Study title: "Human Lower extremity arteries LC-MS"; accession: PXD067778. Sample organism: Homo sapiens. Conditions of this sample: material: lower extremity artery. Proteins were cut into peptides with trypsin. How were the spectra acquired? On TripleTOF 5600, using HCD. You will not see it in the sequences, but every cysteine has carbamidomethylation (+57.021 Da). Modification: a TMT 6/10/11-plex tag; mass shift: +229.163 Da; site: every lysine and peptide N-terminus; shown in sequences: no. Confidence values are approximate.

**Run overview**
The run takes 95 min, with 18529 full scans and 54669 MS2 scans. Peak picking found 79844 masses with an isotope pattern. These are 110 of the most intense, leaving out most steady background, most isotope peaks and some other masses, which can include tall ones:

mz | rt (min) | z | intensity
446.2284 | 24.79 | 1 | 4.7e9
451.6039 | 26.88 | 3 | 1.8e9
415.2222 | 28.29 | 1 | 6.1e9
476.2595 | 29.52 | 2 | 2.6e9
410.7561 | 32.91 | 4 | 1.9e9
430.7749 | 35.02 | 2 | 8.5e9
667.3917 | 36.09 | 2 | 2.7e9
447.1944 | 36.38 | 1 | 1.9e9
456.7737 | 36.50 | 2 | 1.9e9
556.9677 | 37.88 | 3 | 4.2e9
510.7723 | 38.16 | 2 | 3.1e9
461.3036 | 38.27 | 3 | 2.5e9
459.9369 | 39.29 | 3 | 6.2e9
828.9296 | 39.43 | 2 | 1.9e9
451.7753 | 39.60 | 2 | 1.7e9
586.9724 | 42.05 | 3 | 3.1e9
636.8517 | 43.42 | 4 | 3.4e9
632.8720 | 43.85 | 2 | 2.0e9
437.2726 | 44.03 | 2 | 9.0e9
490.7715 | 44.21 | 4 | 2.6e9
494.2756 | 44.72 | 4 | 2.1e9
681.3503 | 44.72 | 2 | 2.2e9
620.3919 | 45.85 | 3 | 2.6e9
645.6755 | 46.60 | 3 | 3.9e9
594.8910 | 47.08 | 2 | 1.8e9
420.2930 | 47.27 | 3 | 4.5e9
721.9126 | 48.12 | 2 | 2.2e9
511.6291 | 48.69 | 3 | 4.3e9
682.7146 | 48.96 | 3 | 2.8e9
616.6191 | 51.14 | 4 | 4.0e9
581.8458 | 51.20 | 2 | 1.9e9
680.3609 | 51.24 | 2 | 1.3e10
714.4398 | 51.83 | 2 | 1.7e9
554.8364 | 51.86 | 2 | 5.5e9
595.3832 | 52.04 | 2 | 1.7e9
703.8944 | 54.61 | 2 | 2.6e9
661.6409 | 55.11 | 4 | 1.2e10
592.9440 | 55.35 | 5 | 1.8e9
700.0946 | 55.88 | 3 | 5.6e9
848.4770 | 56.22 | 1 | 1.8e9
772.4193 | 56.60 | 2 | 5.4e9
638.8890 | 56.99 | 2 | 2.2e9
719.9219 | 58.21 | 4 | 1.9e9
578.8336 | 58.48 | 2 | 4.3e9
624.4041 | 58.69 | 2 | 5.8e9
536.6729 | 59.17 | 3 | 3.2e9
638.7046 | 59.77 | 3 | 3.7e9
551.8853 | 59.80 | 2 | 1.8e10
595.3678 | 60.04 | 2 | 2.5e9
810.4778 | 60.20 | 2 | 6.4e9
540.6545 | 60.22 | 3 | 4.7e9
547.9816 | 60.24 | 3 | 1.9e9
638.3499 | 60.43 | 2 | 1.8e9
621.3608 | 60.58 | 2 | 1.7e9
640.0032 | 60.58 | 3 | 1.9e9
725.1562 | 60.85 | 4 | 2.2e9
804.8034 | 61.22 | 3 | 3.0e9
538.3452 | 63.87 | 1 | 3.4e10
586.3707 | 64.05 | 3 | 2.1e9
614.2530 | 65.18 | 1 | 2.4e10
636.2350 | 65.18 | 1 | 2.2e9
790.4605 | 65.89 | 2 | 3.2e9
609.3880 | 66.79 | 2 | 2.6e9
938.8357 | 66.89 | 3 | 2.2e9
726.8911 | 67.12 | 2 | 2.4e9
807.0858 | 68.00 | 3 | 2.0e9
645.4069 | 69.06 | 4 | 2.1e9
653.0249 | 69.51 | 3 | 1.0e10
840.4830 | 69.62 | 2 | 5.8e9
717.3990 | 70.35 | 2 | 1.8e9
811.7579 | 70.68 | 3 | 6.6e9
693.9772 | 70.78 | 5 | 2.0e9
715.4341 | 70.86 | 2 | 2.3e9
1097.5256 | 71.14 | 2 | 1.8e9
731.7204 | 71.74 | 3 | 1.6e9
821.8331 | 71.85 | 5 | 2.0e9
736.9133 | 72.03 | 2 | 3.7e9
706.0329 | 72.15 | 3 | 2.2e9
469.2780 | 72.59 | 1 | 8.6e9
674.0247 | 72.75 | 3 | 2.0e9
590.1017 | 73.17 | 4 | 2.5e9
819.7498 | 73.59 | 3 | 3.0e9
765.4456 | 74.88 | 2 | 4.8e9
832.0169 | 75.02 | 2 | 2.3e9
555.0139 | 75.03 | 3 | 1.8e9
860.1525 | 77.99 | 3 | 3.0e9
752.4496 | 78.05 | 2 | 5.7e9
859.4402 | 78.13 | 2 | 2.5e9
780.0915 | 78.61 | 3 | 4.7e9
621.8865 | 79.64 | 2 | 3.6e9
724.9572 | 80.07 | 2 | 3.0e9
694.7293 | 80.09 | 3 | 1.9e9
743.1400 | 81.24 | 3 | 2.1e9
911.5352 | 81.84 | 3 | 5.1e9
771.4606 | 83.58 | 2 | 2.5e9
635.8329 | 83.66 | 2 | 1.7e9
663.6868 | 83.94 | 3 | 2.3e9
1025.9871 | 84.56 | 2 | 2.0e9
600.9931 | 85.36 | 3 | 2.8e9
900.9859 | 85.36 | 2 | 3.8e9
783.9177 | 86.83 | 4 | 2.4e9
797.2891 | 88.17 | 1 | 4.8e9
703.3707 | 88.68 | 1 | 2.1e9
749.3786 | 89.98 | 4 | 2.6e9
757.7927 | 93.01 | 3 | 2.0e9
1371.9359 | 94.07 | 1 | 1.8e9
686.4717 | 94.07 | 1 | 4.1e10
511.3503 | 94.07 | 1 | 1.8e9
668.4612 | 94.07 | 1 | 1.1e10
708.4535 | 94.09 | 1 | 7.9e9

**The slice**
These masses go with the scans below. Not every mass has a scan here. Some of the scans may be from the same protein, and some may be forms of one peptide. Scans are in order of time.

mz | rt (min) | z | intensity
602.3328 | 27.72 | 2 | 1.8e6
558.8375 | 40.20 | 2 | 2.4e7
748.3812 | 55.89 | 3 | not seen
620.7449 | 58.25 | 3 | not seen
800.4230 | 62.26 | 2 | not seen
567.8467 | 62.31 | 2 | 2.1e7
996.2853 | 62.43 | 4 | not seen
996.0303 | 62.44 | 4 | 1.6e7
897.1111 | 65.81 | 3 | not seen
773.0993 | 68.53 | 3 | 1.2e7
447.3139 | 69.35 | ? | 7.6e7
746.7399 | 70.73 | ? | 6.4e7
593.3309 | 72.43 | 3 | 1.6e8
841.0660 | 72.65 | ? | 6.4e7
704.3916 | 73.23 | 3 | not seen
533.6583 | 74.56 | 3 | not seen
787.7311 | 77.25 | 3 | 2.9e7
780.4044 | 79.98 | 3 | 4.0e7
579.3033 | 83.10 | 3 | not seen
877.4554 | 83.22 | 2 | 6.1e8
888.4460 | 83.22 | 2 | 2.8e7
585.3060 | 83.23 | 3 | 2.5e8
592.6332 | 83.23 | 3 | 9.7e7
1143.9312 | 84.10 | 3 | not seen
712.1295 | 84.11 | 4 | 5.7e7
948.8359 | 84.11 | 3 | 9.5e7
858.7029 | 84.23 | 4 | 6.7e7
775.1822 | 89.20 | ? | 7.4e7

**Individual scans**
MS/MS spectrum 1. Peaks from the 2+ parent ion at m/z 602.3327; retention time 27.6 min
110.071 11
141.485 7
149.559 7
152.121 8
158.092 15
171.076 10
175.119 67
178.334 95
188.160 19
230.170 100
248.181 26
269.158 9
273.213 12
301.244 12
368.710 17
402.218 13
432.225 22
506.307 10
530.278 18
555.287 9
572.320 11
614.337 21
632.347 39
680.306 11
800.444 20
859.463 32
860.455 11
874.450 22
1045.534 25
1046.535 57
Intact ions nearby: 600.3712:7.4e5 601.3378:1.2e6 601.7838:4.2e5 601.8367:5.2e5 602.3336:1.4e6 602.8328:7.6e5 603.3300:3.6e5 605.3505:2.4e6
Peptide call: N[+0.9840]SLSPATQR, 98%
Source protein: Leiomodin-1 (LMOD1, P29536)
Fragment ions: 175.12 y1; 572.32 y5; 859.46 y8; 432.23 b2; 632.35 b4; 800.44 b6; 158.09 y1-NH3; 555.29 y5-NH3; 614.34 b4-H2O; 230.17 whole tag

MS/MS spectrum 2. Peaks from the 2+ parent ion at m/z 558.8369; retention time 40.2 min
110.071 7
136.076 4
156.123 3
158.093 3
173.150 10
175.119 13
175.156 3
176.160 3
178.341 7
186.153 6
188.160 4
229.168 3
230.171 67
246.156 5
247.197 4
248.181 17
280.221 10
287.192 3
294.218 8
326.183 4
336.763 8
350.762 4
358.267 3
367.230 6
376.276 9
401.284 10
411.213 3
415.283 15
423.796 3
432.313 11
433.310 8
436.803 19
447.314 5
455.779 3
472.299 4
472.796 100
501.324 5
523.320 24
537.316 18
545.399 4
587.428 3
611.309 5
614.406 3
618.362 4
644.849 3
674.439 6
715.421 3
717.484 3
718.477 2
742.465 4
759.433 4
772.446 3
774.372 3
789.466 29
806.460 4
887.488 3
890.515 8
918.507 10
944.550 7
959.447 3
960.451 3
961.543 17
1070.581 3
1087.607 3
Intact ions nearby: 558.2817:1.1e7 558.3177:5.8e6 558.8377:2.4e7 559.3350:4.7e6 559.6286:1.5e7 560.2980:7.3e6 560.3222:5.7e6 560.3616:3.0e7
Peptide call: TGILQEAR, 70%; or none of these, 30%
Source protein: Synaptopodin 2-like protein (SYNPO2L, Q9H987), if the peptide is right
Fragment ions: 175.12 y1; 246.16 y2; 501.32 b3; 614.41 b4; 742.47 b5; 158.09 y1-NH3; 230.17 whole tag

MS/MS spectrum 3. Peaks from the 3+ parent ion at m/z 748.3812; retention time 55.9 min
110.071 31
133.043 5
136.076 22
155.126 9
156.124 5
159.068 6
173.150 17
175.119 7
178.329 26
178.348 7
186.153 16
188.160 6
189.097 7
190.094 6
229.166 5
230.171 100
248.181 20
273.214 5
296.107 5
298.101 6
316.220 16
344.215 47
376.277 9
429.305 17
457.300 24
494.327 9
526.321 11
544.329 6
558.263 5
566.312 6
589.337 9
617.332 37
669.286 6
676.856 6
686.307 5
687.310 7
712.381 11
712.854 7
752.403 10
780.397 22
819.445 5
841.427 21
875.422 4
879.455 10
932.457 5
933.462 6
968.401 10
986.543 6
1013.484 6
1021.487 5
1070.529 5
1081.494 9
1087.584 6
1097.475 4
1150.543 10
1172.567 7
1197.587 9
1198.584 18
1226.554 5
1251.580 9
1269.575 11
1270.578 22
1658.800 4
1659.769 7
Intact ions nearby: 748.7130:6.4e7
Peptide call: NICYVITHGDAKDQE and a sodium ion in place of a proton (+21.982 Da), position not fixed by the fragments, 90%
Source protein: Myosin regulatory light chain 11 (MYL11, Q96A32)
Fragment ions: 298.10 y2; 841.43 y5; 1013.48 y7; 1150.54 y8; 1251.58 y9; 344.22 b1; 457.30 b2; 617.33 b3; 780.40 b4; 879.46 b5; 316.22 a1; 429.31 a2; 589.34 a3; 752.40 a4; 544.33 DAK internal; 110.07 Imm-H; 133.04 Imm-C(cam); 136.08 Imm-Y; 230.17 whole tag

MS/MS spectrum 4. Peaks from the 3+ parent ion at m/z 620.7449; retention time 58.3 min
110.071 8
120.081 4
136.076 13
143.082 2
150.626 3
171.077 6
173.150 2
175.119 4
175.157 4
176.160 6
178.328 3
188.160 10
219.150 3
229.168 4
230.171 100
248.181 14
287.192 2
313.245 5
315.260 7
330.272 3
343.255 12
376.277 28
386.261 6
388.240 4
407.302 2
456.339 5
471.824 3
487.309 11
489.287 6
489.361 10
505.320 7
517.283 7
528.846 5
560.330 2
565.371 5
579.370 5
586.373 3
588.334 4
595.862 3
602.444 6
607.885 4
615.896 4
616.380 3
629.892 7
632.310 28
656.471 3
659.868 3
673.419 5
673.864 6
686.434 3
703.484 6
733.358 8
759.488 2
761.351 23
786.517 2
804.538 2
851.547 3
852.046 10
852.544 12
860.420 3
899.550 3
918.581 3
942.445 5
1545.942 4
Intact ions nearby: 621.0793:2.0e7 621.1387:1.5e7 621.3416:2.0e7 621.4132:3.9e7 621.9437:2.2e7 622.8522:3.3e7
Peptide call: LLKENTTLLK, 99%
Source protein: Leiomodin-1 (LMOD1, P29536)
Fragment ions: 376.28 y1; 489.36 y2; 602.44 y3; 804.54 y5; 918.58 y6; 759.49 y9^2; 343.26 b1; 456.34 b2; 407.30 b3^2; 471.82 b4^2; 528.85 b5^2; 579.37 b6^2; 629.89 b7^2; 686.43 b8^2; 315.26 a1; 230.17 whole tag

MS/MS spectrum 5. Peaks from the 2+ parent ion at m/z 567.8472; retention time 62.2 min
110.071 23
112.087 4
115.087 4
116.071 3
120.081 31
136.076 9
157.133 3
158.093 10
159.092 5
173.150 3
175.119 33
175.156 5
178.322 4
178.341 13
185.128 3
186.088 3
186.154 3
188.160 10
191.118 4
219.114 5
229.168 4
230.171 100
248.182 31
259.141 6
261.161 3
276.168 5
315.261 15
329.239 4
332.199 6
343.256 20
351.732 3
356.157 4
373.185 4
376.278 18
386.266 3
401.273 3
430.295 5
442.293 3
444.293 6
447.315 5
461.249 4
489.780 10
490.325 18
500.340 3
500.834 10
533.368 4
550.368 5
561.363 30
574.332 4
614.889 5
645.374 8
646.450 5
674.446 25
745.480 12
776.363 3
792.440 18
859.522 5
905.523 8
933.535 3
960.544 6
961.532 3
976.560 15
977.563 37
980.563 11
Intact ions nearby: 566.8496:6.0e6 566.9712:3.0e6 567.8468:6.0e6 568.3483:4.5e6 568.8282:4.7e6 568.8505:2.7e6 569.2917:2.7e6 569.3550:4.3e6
Peptide call: LFALANTR, 99%
Source protein: Leiomodin-1 (LMOD1, P29536)
Fragment ions: 175.12 y1; 276.17 y2; 461.25 y4; 574.33 y5; 645.37 y6; 792.44 y7; 343.26 b1; 490.33 b2; 561.36 b3; 674.45 b4; 745.48 b5; 859.52 b6; 158.09 y1-NH3; 259.14 y2-NH3; 373.19 y3-NH3; 315.26 a1; 533.37 a3; 646.45 a4; 332.20 FAL internal; 112.09 Imm-R-NH3; 120.08 Imm-F; 230.17 whole tag

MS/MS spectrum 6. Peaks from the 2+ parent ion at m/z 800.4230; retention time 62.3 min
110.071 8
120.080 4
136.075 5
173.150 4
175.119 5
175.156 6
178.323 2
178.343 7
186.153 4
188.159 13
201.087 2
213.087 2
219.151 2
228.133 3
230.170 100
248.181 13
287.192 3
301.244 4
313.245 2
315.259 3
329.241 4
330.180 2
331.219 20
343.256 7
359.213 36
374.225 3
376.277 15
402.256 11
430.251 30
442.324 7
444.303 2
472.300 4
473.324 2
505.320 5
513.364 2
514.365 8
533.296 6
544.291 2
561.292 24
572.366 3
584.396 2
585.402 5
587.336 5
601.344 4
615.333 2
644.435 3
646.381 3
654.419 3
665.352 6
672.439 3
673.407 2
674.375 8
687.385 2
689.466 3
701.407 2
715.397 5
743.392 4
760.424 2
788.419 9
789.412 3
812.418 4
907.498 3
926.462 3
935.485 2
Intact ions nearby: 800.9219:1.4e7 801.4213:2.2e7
Peptide call: EAMLNFCEK, 99%
Source protein: Leiomodin-1 (LMOD1, P29536)
Fragment ions: 376.28 y1; 505.32 y2; 665.35 y3; 812.42 y4; 926.46 y5; 359.21 b1; 430.25 b2; 561.29 b3; 674.38 b4; 788.42 b5; 935.49 b6; 331.22 a1; 402.26 a2; 533.30 a3; 646.38 a4; 760.42 a5; 907.50 a6; 120.08 Imm-F; 230.17 whole tag

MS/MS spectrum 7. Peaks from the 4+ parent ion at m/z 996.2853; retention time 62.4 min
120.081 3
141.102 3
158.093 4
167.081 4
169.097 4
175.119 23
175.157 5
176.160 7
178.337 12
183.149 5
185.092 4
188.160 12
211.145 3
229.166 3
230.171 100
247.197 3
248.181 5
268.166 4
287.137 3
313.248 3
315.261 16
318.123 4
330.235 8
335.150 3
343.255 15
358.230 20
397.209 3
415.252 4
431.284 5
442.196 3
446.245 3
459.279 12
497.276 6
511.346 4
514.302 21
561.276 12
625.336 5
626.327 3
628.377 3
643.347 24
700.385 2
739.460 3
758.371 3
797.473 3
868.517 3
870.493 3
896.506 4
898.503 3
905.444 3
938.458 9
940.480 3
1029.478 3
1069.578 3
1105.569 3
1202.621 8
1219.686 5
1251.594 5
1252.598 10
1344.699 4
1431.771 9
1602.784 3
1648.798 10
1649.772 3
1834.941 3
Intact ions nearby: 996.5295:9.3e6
Peptide call: QTPSGPTKPSEGPAKVEEEAAPSIFDEPLER with an M+1 precursor, 90%
Source protein: Leiomodin-1 (LMOD1, P29536)
Fragment ions: 175.12 y1; 514.30 y4; 643.35 y5; 758.37 y6; 905.44 y7; 1105.57 y9; 1202.62 y10; 1344.70 y12; 1602.78 y14; 358.23 b1; 459.28 b2; 700.39 b5; 898.50 b7; 628.38 b8^2; 158.09 y1-NH3; 287.14 y2-NH3; 497.28 y4-NH3; 625.34 y5-H2O; 330.24 a1; 431.28 a2; 870.49 a7; 797.47 PSGPTK internal; 120.08 Imm-F; 230.17 whole tag

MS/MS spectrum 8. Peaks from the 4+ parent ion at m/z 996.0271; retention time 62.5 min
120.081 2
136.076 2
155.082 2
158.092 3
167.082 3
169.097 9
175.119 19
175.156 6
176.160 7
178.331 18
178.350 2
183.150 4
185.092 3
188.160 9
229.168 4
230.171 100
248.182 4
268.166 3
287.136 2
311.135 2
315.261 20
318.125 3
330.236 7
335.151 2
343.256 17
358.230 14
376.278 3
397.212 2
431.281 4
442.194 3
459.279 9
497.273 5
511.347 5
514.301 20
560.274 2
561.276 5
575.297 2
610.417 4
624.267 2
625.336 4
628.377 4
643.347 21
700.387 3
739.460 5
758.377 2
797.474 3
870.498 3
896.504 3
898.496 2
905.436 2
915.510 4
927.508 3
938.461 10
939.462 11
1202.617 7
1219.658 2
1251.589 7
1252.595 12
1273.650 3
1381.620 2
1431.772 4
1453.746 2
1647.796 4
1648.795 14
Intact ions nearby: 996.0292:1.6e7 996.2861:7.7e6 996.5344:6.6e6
Peptide call: QTPSGPTKPSEGPAKVEEEAAPSIFDEPLER, 90%
Source protein: Leiomodin-1 (LMOD1, P29536)
Fragment ions: 175.12 y1; 514.30 y4; 643.35 y5; 758.38 y6; 905.44 y7; 1202.62 y10; 1273.65 y11; 358.23 b1; 459.28 b2; 700.39 b5; 898.50 b7; 628.38 b8^2; 158.09 y1-NH3; 287.14 y2-NH3; 497.27 y4-NH3; 625.34 y5-H2O; 330.24 a1; 431.28 a2; 870.50 a7; 560.27 PSIFD internal; 797.47 PSGPTK internal; 120.08 Imm-F; 230.17 whole tag

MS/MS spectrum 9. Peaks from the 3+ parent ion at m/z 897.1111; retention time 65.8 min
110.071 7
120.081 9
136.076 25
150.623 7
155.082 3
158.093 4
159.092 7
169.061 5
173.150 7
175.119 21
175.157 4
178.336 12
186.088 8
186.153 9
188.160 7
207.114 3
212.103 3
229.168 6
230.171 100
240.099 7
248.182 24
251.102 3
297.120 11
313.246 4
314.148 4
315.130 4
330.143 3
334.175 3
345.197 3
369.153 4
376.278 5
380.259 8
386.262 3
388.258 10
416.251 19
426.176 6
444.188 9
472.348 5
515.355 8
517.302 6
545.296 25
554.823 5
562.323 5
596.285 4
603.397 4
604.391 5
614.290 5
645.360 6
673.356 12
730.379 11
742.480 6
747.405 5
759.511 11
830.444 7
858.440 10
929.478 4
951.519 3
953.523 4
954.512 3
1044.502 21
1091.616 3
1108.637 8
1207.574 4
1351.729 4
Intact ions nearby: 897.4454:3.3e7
Peptide call: WEQGQADYMGADSFDNIKR, 99%
Source protein: Glycogenin-1 (GYG1, P46976)
Fragment ions: 175.12 y1; 759.51 y4; 380.26 y4^2; 1108.64 y7; 554.82 y7^2; 1351.73 y10; 416.25 b1; 545.30 b2; 673.36 b3; 730.38 b4; 858.44 b5; 929.48 b6; 1044.50 b7; 1207.57 b8; 158.09 y1-NH3; 515.36 y2-NH3; 742.48 y4-NH3; 1091.62 y7-NH3; 388.26 a1; 517.30 a2; 645.36 a3; 830.44 a5; 186.09 QG internal; 297.12 EQG-H2O internal; 314.15 QGQ internal; 315.13 EQG internal; 120.08 Imm-F; 136.08 Imm-Y; 159.09 Imm-W; 230.17 whole tag

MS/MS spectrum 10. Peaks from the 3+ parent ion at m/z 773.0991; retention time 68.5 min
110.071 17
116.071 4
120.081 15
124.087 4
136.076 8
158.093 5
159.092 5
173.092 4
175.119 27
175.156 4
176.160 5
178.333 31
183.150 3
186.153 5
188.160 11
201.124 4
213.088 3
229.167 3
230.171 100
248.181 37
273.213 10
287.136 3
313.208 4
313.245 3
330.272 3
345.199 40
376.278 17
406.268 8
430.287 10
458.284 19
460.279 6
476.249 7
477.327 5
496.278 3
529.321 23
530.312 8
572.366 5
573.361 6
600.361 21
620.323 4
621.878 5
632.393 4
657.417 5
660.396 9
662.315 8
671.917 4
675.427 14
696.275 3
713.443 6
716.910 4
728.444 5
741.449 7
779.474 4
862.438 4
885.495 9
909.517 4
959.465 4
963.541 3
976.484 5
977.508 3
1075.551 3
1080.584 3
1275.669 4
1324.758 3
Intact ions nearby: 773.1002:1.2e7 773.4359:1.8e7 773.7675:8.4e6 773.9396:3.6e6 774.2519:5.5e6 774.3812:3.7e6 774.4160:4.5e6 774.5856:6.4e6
Peptide call: DLAALGDKVNSLGETAER, 99%
Source protein: Spectrin alpha chain, non-erythrocytic 1 (SPTAN1, Q13813)
Fragment ions: 175.12 y1; 476.25 y4; 662.32 y6; 862.44 y8; 976.48 y9; 1075.55 y10; 716.91 y11^2; 345.20 b1; 458.28 b2; 529.32 b3; 600.36 b4; 713.44 b5; 885.50 b7; 621.88 b8^2; 728.44 b10^2; 158.09 y1-NH3; 287.14 y2-NH3; 963.54 b15-NH3^2; 430.29 a2; 572.37 a4; 230.17 whole tag

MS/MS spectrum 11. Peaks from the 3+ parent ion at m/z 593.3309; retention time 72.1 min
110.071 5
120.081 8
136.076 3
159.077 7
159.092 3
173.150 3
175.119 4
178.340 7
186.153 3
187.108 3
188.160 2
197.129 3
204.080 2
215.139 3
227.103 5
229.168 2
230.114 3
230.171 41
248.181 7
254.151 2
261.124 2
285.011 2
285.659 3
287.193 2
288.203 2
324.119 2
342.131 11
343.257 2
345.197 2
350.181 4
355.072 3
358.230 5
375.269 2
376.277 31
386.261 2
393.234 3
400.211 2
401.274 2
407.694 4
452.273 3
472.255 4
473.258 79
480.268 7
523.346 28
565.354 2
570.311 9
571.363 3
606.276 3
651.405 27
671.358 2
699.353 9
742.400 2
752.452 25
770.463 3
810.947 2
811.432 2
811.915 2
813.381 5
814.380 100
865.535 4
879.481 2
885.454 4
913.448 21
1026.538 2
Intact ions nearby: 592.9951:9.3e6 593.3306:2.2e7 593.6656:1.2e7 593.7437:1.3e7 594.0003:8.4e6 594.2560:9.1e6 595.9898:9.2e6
Peptide call: GADPEDVITGAFK, 99%
Source protein: Myosin regulatory light chain 11 (MYL11, Q96A32)
Fragment ions: 376.28 y1; 523.35 y2; 651.41 y4; 752.45 y5; 865.54 y6; 287.19 b1; 358.23 b2; 473.26 b3; 570.31 b4; 699.35 b5; 814.38 b6; 913.45 b7; 1026.54 b8; 671.36 a5; 885.45 a7; 159.08 TG internal; 197.13 IT-H2O internal; 215.14 IT internal; 227.10 PE internal; 230.11 TGA internal; 324.12 DPE-H2O internal; 342.13 DPE internal; 120.08 Imm-F; 230.17 whole tag

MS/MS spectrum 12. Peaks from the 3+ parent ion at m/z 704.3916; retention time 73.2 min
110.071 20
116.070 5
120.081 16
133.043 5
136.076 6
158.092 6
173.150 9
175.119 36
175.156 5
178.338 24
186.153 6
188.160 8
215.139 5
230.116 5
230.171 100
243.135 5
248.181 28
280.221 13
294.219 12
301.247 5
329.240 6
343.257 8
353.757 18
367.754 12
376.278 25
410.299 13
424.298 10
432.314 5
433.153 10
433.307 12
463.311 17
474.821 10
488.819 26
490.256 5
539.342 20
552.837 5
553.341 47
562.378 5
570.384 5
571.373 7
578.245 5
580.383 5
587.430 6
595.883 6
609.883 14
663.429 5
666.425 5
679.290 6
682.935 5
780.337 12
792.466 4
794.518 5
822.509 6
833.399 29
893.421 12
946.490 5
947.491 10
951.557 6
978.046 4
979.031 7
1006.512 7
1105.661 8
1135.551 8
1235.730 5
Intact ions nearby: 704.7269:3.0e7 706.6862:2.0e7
Peptide call: KFLEELLTTQCDR, 99%
Source protein: Myosin regulatory light chain 11 (MYL11, Q96A32)
Fragment ions: 175.12 y1; 578.25 y4; 679.29 y5; 780.34 y6; 893.42 y7; 1006.51 y8; 1135.55 y9; 587.43 b1; 294.22 b1^2; 367.75 b2^2; 424.30 b3^2; 488.82 b4^2; 1105.66 b5; 553.34 b5^2; 609.88 b6^2; 666.43 b7^2; 158.09 y1-NH3; 433.15 y3-NH3; 822.51 b10-H2O^2; 120.08 Imm-F; 133.04 Imm-C(cam); 230.17 whole tag

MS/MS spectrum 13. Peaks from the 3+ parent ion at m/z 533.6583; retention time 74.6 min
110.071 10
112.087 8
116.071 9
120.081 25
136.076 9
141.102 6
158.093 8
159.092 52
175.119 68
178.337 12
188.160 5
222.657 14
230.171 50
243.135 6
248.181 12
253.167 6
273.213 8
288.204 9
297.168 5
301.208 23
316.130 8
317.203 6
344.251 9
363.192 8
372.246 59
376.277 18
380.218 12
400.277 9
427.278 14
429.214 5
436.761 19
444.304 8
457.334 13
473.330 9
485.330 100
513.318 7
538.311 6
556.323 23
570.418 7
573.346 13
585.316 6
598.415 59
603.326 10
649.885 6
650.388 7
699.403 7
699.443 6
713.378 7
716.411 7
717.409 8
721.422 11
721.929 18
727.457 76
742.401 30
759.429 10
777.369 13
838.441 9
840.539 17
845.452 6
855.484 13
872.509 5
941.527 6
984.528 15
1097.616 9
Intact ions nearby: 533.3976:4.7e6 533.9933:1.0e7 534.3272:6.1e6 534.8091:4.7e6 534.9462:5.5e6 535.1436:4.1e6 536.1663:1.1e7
Peptide call: AALLELWELRR, 99%
Source protein: Spectrin alpha chain, non-erythrocytic 1 (SPTAN1, Q13813)
Fragment ions: 175.12 y1; 444.30 y3; 222.66 y3^2; 573.35 y4; 759.43 y5; 380.22 y5^2; 872.51 y6; 436.76 y6^2; 649.89 y10^2; 301.21 b1; 372.25 b2; 485.33 b3; 598.42 b4; 727.46 b5; 840.54 b6; 158.09 y1-NH3; 427.28 y3-NH3; 556.32 y4-NH3; 742.40 y5-NH3; 855.48 y6-NH3; 984.53 y7-NH3; 1097.62 y8-NH3; 273.21 a1; 344.25 a2; 457.33 a3; 570.42 a4; 243.14 LE internal; 316.13 WE internal; 429.21 ELW internal; 585.32 WELR internal; 112.09 Imm-R-NH3; 159.09 Imm-W; 230.17 whole tag; 650.39 y10^2 13C

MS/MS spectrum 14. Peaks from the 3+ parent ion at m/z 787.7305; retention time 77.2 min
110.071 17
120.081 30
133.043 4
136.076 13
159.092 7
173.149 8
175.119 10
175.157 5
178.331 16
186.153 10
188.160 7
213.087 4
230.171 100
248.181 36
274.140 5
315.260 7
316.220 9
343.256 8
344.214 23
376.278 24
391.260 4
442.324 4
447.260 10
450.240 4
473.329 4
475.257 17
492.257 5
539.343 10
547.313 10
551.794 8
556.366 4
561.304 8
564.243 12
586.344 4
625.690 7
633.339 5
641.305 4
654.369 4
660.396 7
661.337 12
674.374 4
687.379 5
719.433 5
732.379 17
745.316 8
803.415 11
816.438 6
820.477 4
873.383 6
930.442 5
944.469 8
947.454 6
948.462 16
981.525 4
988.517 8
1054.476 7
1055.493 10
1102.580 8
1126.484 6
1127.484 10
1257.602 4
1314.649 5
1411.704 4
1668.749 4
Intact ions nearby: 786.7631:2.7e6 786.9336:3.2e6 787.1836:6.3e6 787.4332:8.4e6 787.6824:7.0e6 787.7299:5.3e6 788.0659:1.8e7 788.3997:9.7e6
Peptide call: no peptide assigned

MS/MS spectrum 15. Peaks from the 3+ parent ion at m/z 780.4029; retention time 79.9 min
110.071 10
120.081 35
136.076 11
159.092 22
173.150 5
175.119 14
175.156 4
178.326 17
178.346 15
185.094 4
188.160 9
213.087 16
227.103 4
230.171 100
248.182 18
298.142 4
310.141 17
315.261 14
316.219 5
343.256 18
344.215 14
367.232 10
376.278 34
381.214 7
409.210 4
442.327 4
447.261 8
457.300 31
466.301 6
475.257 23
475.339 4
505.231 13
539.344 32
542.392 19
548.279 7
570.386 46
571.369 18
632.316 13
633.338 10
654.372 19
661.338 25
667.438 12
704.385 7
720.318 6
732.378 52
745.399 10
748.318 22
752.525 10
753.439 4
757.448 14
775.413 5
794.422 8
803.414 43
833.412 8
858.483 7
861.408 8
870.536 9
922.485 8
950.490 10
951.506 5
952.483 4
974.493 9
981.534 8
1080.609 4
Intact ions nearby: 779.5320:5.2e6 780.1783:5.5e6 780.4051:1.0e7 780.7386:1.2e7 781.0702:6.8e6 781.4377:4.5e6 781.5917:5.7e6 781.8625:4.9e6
Peptide call: NMWAAFPPDVGGNVDYK, 99%
Source protein: Myosin regulatory light chain 11 (MYL11, Q96A32)
Fragment ions: 376.28 y1; 539.34 y2; 654.37 y3; 753.44 y4; 981.53 y7; 1080.61 y8; 344.22 b1; 475.26 b2; 661.34 b3; 732.38 b4; 803.41 b5; 950.49 b6; 316.22 a1; 447.26 a2; 633.34 a3; 704.39 a4; 922.49 a6; 310.14 PPD internal; 409.21 PPDV internal; 120.08 Imm-F; 136.08 Imm-Y; 159.09 Imm-W; 230.17 whole tag

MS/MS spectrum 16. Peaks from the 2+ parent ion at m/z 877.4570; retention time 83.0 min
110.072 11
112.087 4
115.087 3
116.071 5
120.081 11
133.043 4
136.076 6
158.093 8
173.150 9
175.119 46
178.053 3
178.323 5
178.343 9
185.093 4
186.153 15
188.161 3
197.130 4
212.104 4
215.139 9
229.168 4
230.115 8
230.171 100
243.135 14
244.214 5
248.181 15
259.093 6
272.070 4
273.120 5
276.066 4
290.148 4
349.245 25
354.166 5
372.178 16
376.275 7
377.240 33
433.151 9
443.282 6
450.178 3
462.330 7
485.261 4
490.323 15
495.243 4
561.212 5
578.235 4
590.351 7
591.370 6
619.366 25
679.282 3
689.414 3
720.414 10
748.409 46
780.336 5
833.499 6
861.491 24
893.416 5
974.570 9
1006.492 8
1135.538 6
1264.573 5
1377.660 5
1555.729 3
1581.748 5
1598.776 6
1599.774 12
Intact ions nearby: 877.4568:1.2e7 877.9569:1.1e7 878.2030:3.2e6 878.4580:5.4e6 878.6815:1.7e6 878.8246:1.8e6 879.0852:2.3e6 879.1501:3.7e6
Compared with scan 12, the neutral mass is about 357.25 Da lighter. The peaks in common include scan 12's y1, y4, y5, y6, y7, y8 and y9. Moved by the same mass: scan 12's b5 to 748.41 (b4 here).
Peptide call: FLEELLTTQCDR, 99%
Source protein: Myosin regulatory light chain 11 (MYL11, Q96A32)
Fragment ions: 175.12 y1; 290.15 y2; 450.18 y3; 578.24 y4; 679.28 y5; 780.34 y6; 893.42 y7; 1006.49 y8; 1135.54 y9; 1264.57 y10; 1377.66 y11; 377.24 b1; 490.32 b2; 619.37 b3; 748.41 b4; 861.49 b5; 974.57 b6; 158.09 y1-NH3; 273.12 y2-NH3; 433.15 y3-NH3; 561.21 y4-NH3; 495.24 y8-NH3^2; 349.25 a1; 462.33 a2; 591.37 a3; 720.41 a4; 833.50 a5; 197.13 LT-H2O internal; 212.10 TQ-H2O internal; 215.14 LT internal; 230.12 TQ internal; 243.14 LE internal; 259.09 EE internal; 276.07 CD internal; 354.17 LEE-H2O internal; 372.18 LEE internal; 485.26 LEEL internal; 112.09 Imm-R-NH3; 120.08 Imm-F; 133.04 Imm-C(cam); 230.17 whole tag

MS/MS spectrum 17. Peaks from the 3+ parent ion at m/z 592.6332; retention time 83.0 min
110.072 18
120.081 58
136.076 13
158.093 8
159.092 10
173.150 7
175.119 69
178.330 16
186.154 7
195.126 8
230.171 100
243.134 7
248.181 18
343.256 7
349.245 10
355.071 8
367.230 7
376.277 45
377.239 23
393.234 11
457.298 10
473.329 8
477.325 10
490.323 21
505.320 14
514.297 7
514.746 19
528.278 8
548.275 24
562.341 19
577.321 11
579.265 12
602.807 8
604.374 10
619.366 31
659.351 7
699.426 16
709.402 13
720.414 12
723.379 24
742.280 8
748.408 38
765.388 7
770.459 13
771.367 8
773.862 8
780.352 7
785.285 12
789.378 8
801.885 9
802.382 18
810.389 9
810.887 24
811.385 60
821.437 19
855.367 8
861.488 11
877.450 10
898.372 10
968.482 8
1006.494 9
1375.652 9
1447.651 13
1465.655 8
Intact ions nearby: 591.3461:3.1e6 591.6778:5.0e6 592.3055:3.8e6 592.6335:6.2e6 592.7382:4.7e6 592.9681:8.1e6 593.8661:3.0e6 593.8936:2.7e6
Against scan 16, the neutral mass is about 21.98 Da heavier. Shared peaks include scan 16's b1, b2, b3, b4, b5 and y1.
Peptide call: FLEELLTTQCDR + a sodium ion in place of a proton (+21.982 Da) (site open), 90%
Source protein: Myosin regulatory light chain 11 (MYL11, Q96A32)
Fragment ions: 175.12 y1; 514.75 y8^2; 579.27 y9^2; 377.24 b1; 490.32 b2; 619.37 b3; 748.41 b4; 861.49 b5; 158.09 y1-NH3; 785.29 y6-NH3; 898.37 y7-NH3; 349.25 a1; 720.41 a4; 120.08 Imm-F; 230.17 whole tag

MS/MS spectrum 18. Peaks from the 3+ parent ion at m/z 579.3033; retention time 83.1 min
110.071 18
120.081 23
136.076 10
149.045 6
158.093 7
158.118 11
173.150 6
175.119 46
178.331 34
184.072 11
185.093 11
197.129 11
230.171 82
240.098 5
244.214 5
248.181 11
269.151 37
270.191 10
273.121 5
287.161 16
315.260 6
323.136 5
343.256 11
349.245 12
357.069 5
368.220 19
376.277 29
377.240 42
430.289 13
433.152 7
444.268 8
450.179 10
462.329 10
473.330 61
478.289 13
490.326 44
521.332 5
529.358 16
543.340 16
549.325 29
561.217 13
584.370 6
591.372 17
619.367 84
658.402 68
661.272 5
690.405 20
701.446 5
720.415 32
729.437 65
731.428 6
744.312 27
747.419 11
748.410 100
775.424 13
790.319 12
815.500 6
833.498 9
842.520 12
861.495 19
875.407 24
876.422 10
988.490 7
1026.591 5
Relative to scan 16, the neutral mass is about 18.01 Da lighter. The peaks in common include that scan's b1, b2, b3, b4, b5, y1 and y3. Shifted by that mass: scan 16's y5 to 661.27, y7 to 875.41, y8 to 988.49.
Peptide call: FLEELLTT[-18.0106]QCDR, 75%; or FLEELLT[-18.0106]TQCDR, 15%
Positional isomers that this scan does not fully resolve.
Source protein: Myosin regulatory light chain 11 (MYL11, Q96A32)
Fragment ions for the leading candidate: 175.12 y1; 450.18 y3; 661.27 y5; 875.41 y7; 988.49 y8; 377.24 b1; 490.33 b2; 619.37 b3; 748.41 b4; 861.50 b5; 158.09 y1-NH3; 273.12 y2-NH3; 433.15 y3-NH3; 744.31 y6-H2O; 349.25 a1; 462.33 a2; 591.37 a3; 720.42 a4; 833.50 a5; 120.08 Imm-F; 230.17 whole tag

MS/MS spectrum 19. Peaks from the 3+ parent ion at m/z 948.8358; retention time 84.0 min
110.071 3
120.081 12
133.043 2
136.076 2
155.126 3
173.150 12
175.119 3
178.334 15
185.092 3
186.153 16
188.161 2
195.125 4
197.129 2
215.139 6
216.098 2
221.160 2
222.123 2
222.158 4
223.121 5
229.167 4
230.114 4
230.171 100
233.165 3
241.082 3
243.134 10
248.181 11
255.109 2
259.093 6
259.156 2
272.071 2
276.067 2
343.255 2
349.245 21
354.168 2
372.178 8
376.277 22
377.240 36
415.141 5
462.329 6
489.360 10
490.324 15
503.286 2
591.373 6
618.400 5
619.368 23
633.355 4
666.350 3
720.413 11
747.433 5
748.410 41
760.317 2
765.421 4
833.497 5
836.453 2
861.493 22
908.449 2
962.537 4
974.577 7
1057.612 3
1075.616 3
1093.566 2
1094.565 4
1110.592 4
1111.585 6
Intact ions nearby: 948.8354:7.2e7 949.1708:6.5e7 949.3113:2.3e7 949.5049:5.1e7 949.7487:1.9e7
Against scan 16, this peptide measures about 1090.59 Da heavier. The peaks in common include that scan's b1, b2, b3, b4, b5 and b6.
Peptide call: FLEELLTTQCDRFSQEEIK, 99%
Source protein: Myosin regulatory light chain 11 (MYL11, Q96A32)
Fragment ions: 376.28 y1; 489.36 y2; 618.40 y3; 962.54 y6; 633.36 y8^2; 377.24 b1; 490.32 b2; 619.37 b3; 748.41 b4; 861.49 b5; 974.58 b6; 1075.62 b7; 1057.61 b7-H2O; 349.25 a1; 462.33 a2; 591.37 a3; 720.41 a4; 833.50 a5; 197.13 LT-H2O internal; 215.14 LT internal; 216.10 SQ internal; 230.11 TQ internal; 241.08 EE-H2O internal; 243.13 LE internal; 259.09 EE internal; 276.07 CD internal; 354.17 LEE-H2O internal; 372.18 LEE internal; 120.08 Imm-F; 133.04 Imm-C(cam); 230.17 whole tag

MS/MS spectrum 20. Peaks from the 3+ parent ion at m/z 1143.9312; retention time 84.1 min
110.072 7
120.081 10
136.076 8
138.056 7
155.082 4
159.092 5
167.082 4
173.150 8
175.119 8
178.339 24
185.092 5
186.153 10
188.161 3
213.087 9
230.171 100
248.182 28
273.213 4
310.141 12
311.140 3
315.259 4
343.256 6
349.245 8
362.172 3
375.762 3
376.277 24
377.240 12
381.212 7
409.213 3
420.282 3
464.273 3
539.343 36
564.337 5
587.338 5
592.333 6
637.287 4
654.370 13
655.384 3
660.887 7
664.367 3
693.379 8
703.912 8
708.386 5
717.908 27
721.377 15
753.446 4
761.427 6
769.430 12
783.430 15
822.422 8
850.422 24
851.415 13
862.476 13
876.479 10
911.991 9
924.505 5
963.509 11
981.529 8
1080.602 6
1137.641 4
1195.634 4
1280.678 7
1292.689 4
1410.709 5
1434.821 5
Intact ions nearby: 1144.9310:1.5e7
Against scan 15, this peptide measures about 1090.58 Da heavier. Shared peaks include scan 15's y1, y2, y3, y4, y7 and y8. Moved by the same mass: that scan's b1 to 1434.82 (b8 here).
Peptide call: FSQEEIKNMWAAFPPDVGGNVDYK, 99%
Source protein: Myosin regulatory light chain 11 (MYL11, Q96A32)
Fragment ions: 376.28 y1; 539.34 y2; 654.37 y3; 753.45 y4; 924.51 y6; 981.53 y7; 1080.60 y8; 1195.63 y9; 1292.69 y10; 377.24 b1; 464.27 b2; 592.33 b3; 721.38 b4; 850.42 b5; 963.51 b6; 660.89 b7^2; 1434.82 b8; 717.91 b8^2; 783.43 b9^2; 876.48 b10^2; 911.99 b11^2; 349.25 a1; 564.34 a3; 693.38 a4; 822.42 a5; 185.09 PD-CO internal; 213.09 PD internal; 310.14 PPD internal; 409.21 PPDV internal; 120.08 Imm-F; 136.08 Imm-Y; 159.09 Imm-W; 230.17 whole tag

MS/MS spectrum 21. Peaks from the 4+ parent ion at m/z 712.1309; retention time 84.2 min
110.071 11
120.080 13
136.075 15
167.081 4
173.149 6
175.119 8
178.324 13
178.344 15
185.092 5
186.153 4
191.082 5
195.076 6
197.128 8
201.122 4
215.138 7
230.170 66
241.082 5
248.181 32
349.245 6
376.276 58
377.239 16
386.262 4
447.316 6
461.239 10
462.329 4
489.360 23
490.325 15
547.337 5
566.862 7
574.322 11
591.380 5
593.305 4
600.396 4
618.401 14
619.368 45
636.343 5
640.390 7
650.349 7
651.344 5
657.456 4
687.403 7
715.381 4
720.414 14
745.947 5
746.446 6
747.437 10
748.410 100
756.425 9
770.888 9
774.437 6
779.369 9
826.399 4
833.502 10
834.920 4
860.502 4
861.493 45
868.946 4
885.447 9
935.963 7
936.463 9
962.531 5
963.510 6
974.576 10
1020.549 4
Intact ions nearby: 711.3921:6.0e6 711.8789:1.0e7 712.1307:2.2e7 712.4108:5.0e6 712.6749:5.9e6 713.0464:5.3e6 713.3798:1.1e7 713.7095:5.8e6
Peptide call: FLEELLTTQCDRFSQEEIK with an M+1 precursor, 99%
Source protein: Myosin regulatory light chain 11 (MYL11, Q96A32)
Fragment ions: 376.28 y1; 489.36 y2; 618.40 y3; 747.44 y4; 962.53 y6; 770.89 y10^2; 834.92 y11^2; 885.45 y12^2; 935.96 y13^2; 377.24 b1; 490.33 b2; 619.37 b3; 748.41 b4; 861.49 b5; 974.58 b6; 600.40 y3-H2O; 826.40 y11-NH3^2; 349.25 a1; 462.33 a2; 591.38 a3; 720.41 a4; 833.50 a5; 197.13 LT-H2O internal; 215.14 LT internal; 120.08 Imm-F; 230.17 whole tag; 936.46 y13^2 13C

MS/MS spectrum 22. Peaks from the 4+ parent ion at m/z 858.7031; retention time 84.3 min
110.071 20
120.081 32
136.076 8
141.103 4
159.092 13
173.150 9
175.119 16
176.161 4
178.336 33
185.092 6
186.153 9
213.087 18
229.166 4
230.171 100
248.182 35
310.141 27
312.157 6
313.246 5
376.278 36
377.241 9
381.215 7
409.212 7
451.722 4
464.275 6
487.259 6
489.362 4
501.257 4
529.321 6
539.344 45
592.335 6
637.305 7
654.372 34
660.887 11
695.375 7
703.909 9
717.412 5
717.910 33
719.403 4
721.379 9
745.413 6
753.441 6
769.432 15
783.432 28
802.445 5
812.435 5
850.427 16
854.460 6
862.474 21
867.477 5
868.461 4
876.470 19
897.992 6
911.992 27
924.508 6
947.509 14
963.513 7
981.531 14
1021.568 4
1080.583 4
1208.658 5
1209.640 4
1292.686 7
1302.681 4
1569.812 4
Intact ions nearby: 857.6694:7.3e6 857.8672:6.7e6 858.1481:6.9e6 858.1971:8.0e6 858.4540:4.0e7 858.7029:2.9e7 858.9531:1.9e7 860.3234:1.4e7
Peptide call: FSQEEIKNMWAAFPPDVGGNVDYK with an M+2 precursor, 99%
Source protein: Myosin regulatory light chain 11 (MYL11, Q96A32)
Fragment ions: 376.28 y1; 539.34 y2; 654.37 y3; 753.44 y4; 867.48 y5; 924.51 y6; 981.53 y7; 1292.69 y10; 695.38 y11^2; 377.24 b1; 464.28 b2; 592.34 b3; 721.38 b4; 850.43 b5; 963.51 b6; 660.89 b7^2; 717.91 b8^2; 783.43 b9^2; 876.47 b10^2; 911.99 b11^2; 947.51 b12^2; 213.09 PD internal; 310.14 PPD internal; 312.16 PDV internal; 409.21 PPDV internal; 120.08 Imm-F; 136.08 Imm-Y; 159.09 Imm-W; 230.17 whole tag

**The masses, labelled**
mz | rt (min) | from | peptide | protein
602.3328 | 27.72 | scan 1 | N[+0.9840]SLSPATQR | LMOD1
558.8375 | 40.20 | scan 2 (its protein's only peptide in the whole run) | TGILQEAR (uncertain) | SYNPO2L, if the peptide is right (rests on one peptide)
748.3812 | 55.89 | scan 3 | NICYVITHGDAKDQE and a sodium ion in place of a proton (+21.982 Da), position not fixed by the fragments | MYL11
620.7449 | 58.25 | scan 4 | LLKENTTLLK | LMOD1
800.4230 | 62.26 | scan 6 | EAMLNFCEK | LMOD1
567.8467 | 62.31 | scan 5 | LFALANTR | LMOD1
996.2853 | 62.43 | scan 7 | QTPSGPTKPSEGPAKVEEEAAPSIFDEPLER with an M+1 precursor | LMOD1
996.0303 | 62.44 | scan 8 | QTPSGPTKPSEGPAKVEEEAAPSIFDEPLER | LMOD1
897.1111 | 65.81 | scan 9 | WEQGQADYMGADSFDNIKR | GYG1
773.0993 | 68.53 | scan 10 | DLAALGDKVNSLGETAER | SPTAN1
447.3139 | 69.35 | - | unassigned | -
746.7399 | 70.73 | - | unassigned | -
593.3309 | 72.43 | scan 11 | GADPEDVITGAFK | MYL11
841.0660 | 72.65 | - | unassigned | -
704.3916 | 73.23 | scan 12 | KFLEELLTTQCDR | MYL11
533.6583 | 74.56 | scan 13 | AALLELWELRR | SPTAN1
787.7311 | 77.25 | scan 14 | unassigned | -
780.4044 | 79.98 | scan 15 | NMWAAFPPDVGGNVDYK | MYL11
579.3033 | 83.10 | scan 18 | FLEELLTT[-18.0106]QCDR (site uncertain) | MYL11
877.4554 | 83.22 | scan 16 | FLEELLTTQCDR | MYL11
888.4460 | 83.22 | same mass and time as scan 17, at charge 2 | FLEELLTTQCDR plus a sodium ion in place of a proton (+21.982 Da), site not determined | MYL11
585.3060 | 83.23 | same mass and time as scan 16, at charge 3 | FLEELLTTQCDR | MYL11
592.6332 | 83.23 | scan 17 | FLEELLTTQCDR, carrying a sodium ion in place of a proton (+21.982 Da) at an undetermined site | MYL11
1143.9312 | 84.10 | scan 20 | FSQEEIKNMWAAFPPDVGGNVDYK | MYL11
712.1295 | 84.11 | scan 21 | FLEELLTTQCDRFSQEEIK with an M+1 precursor | MYL11
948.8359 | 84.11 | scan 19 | FLEELLTTQCDRFSQEEIK | MYL11
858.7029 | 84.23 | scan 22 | FSQEEIKNMWAAFPPDVGGNVDYK with an M+2 precursor | MYL11
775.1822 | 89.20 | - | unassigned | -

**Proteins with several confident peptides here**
- Scans 1, 4, 5, 6, 7 and 8: 5 peptides of Leiomodin-1 (LMOD1, P29536). These scans cover residues 66-74, 294-324, 363-370, 440-449 and 552-560 of its 600 residues.
- Scans 3, 11, 12, 15, 16, 17, 18, 19, 20, 21 and 22: 7 peptides of Myosin regulatory light chain 11 (MYL11, Q96A32). These scans cover residues 93-105 and 118-169 of its 169 residues.
- Scans 10 and 13: 2 peptides of Spectrin alpha chain, non-erythrocytic 1 (SPTAN1, Q13813). These scans cover residues 450-460 and 1281-1298 of its 2472 residues.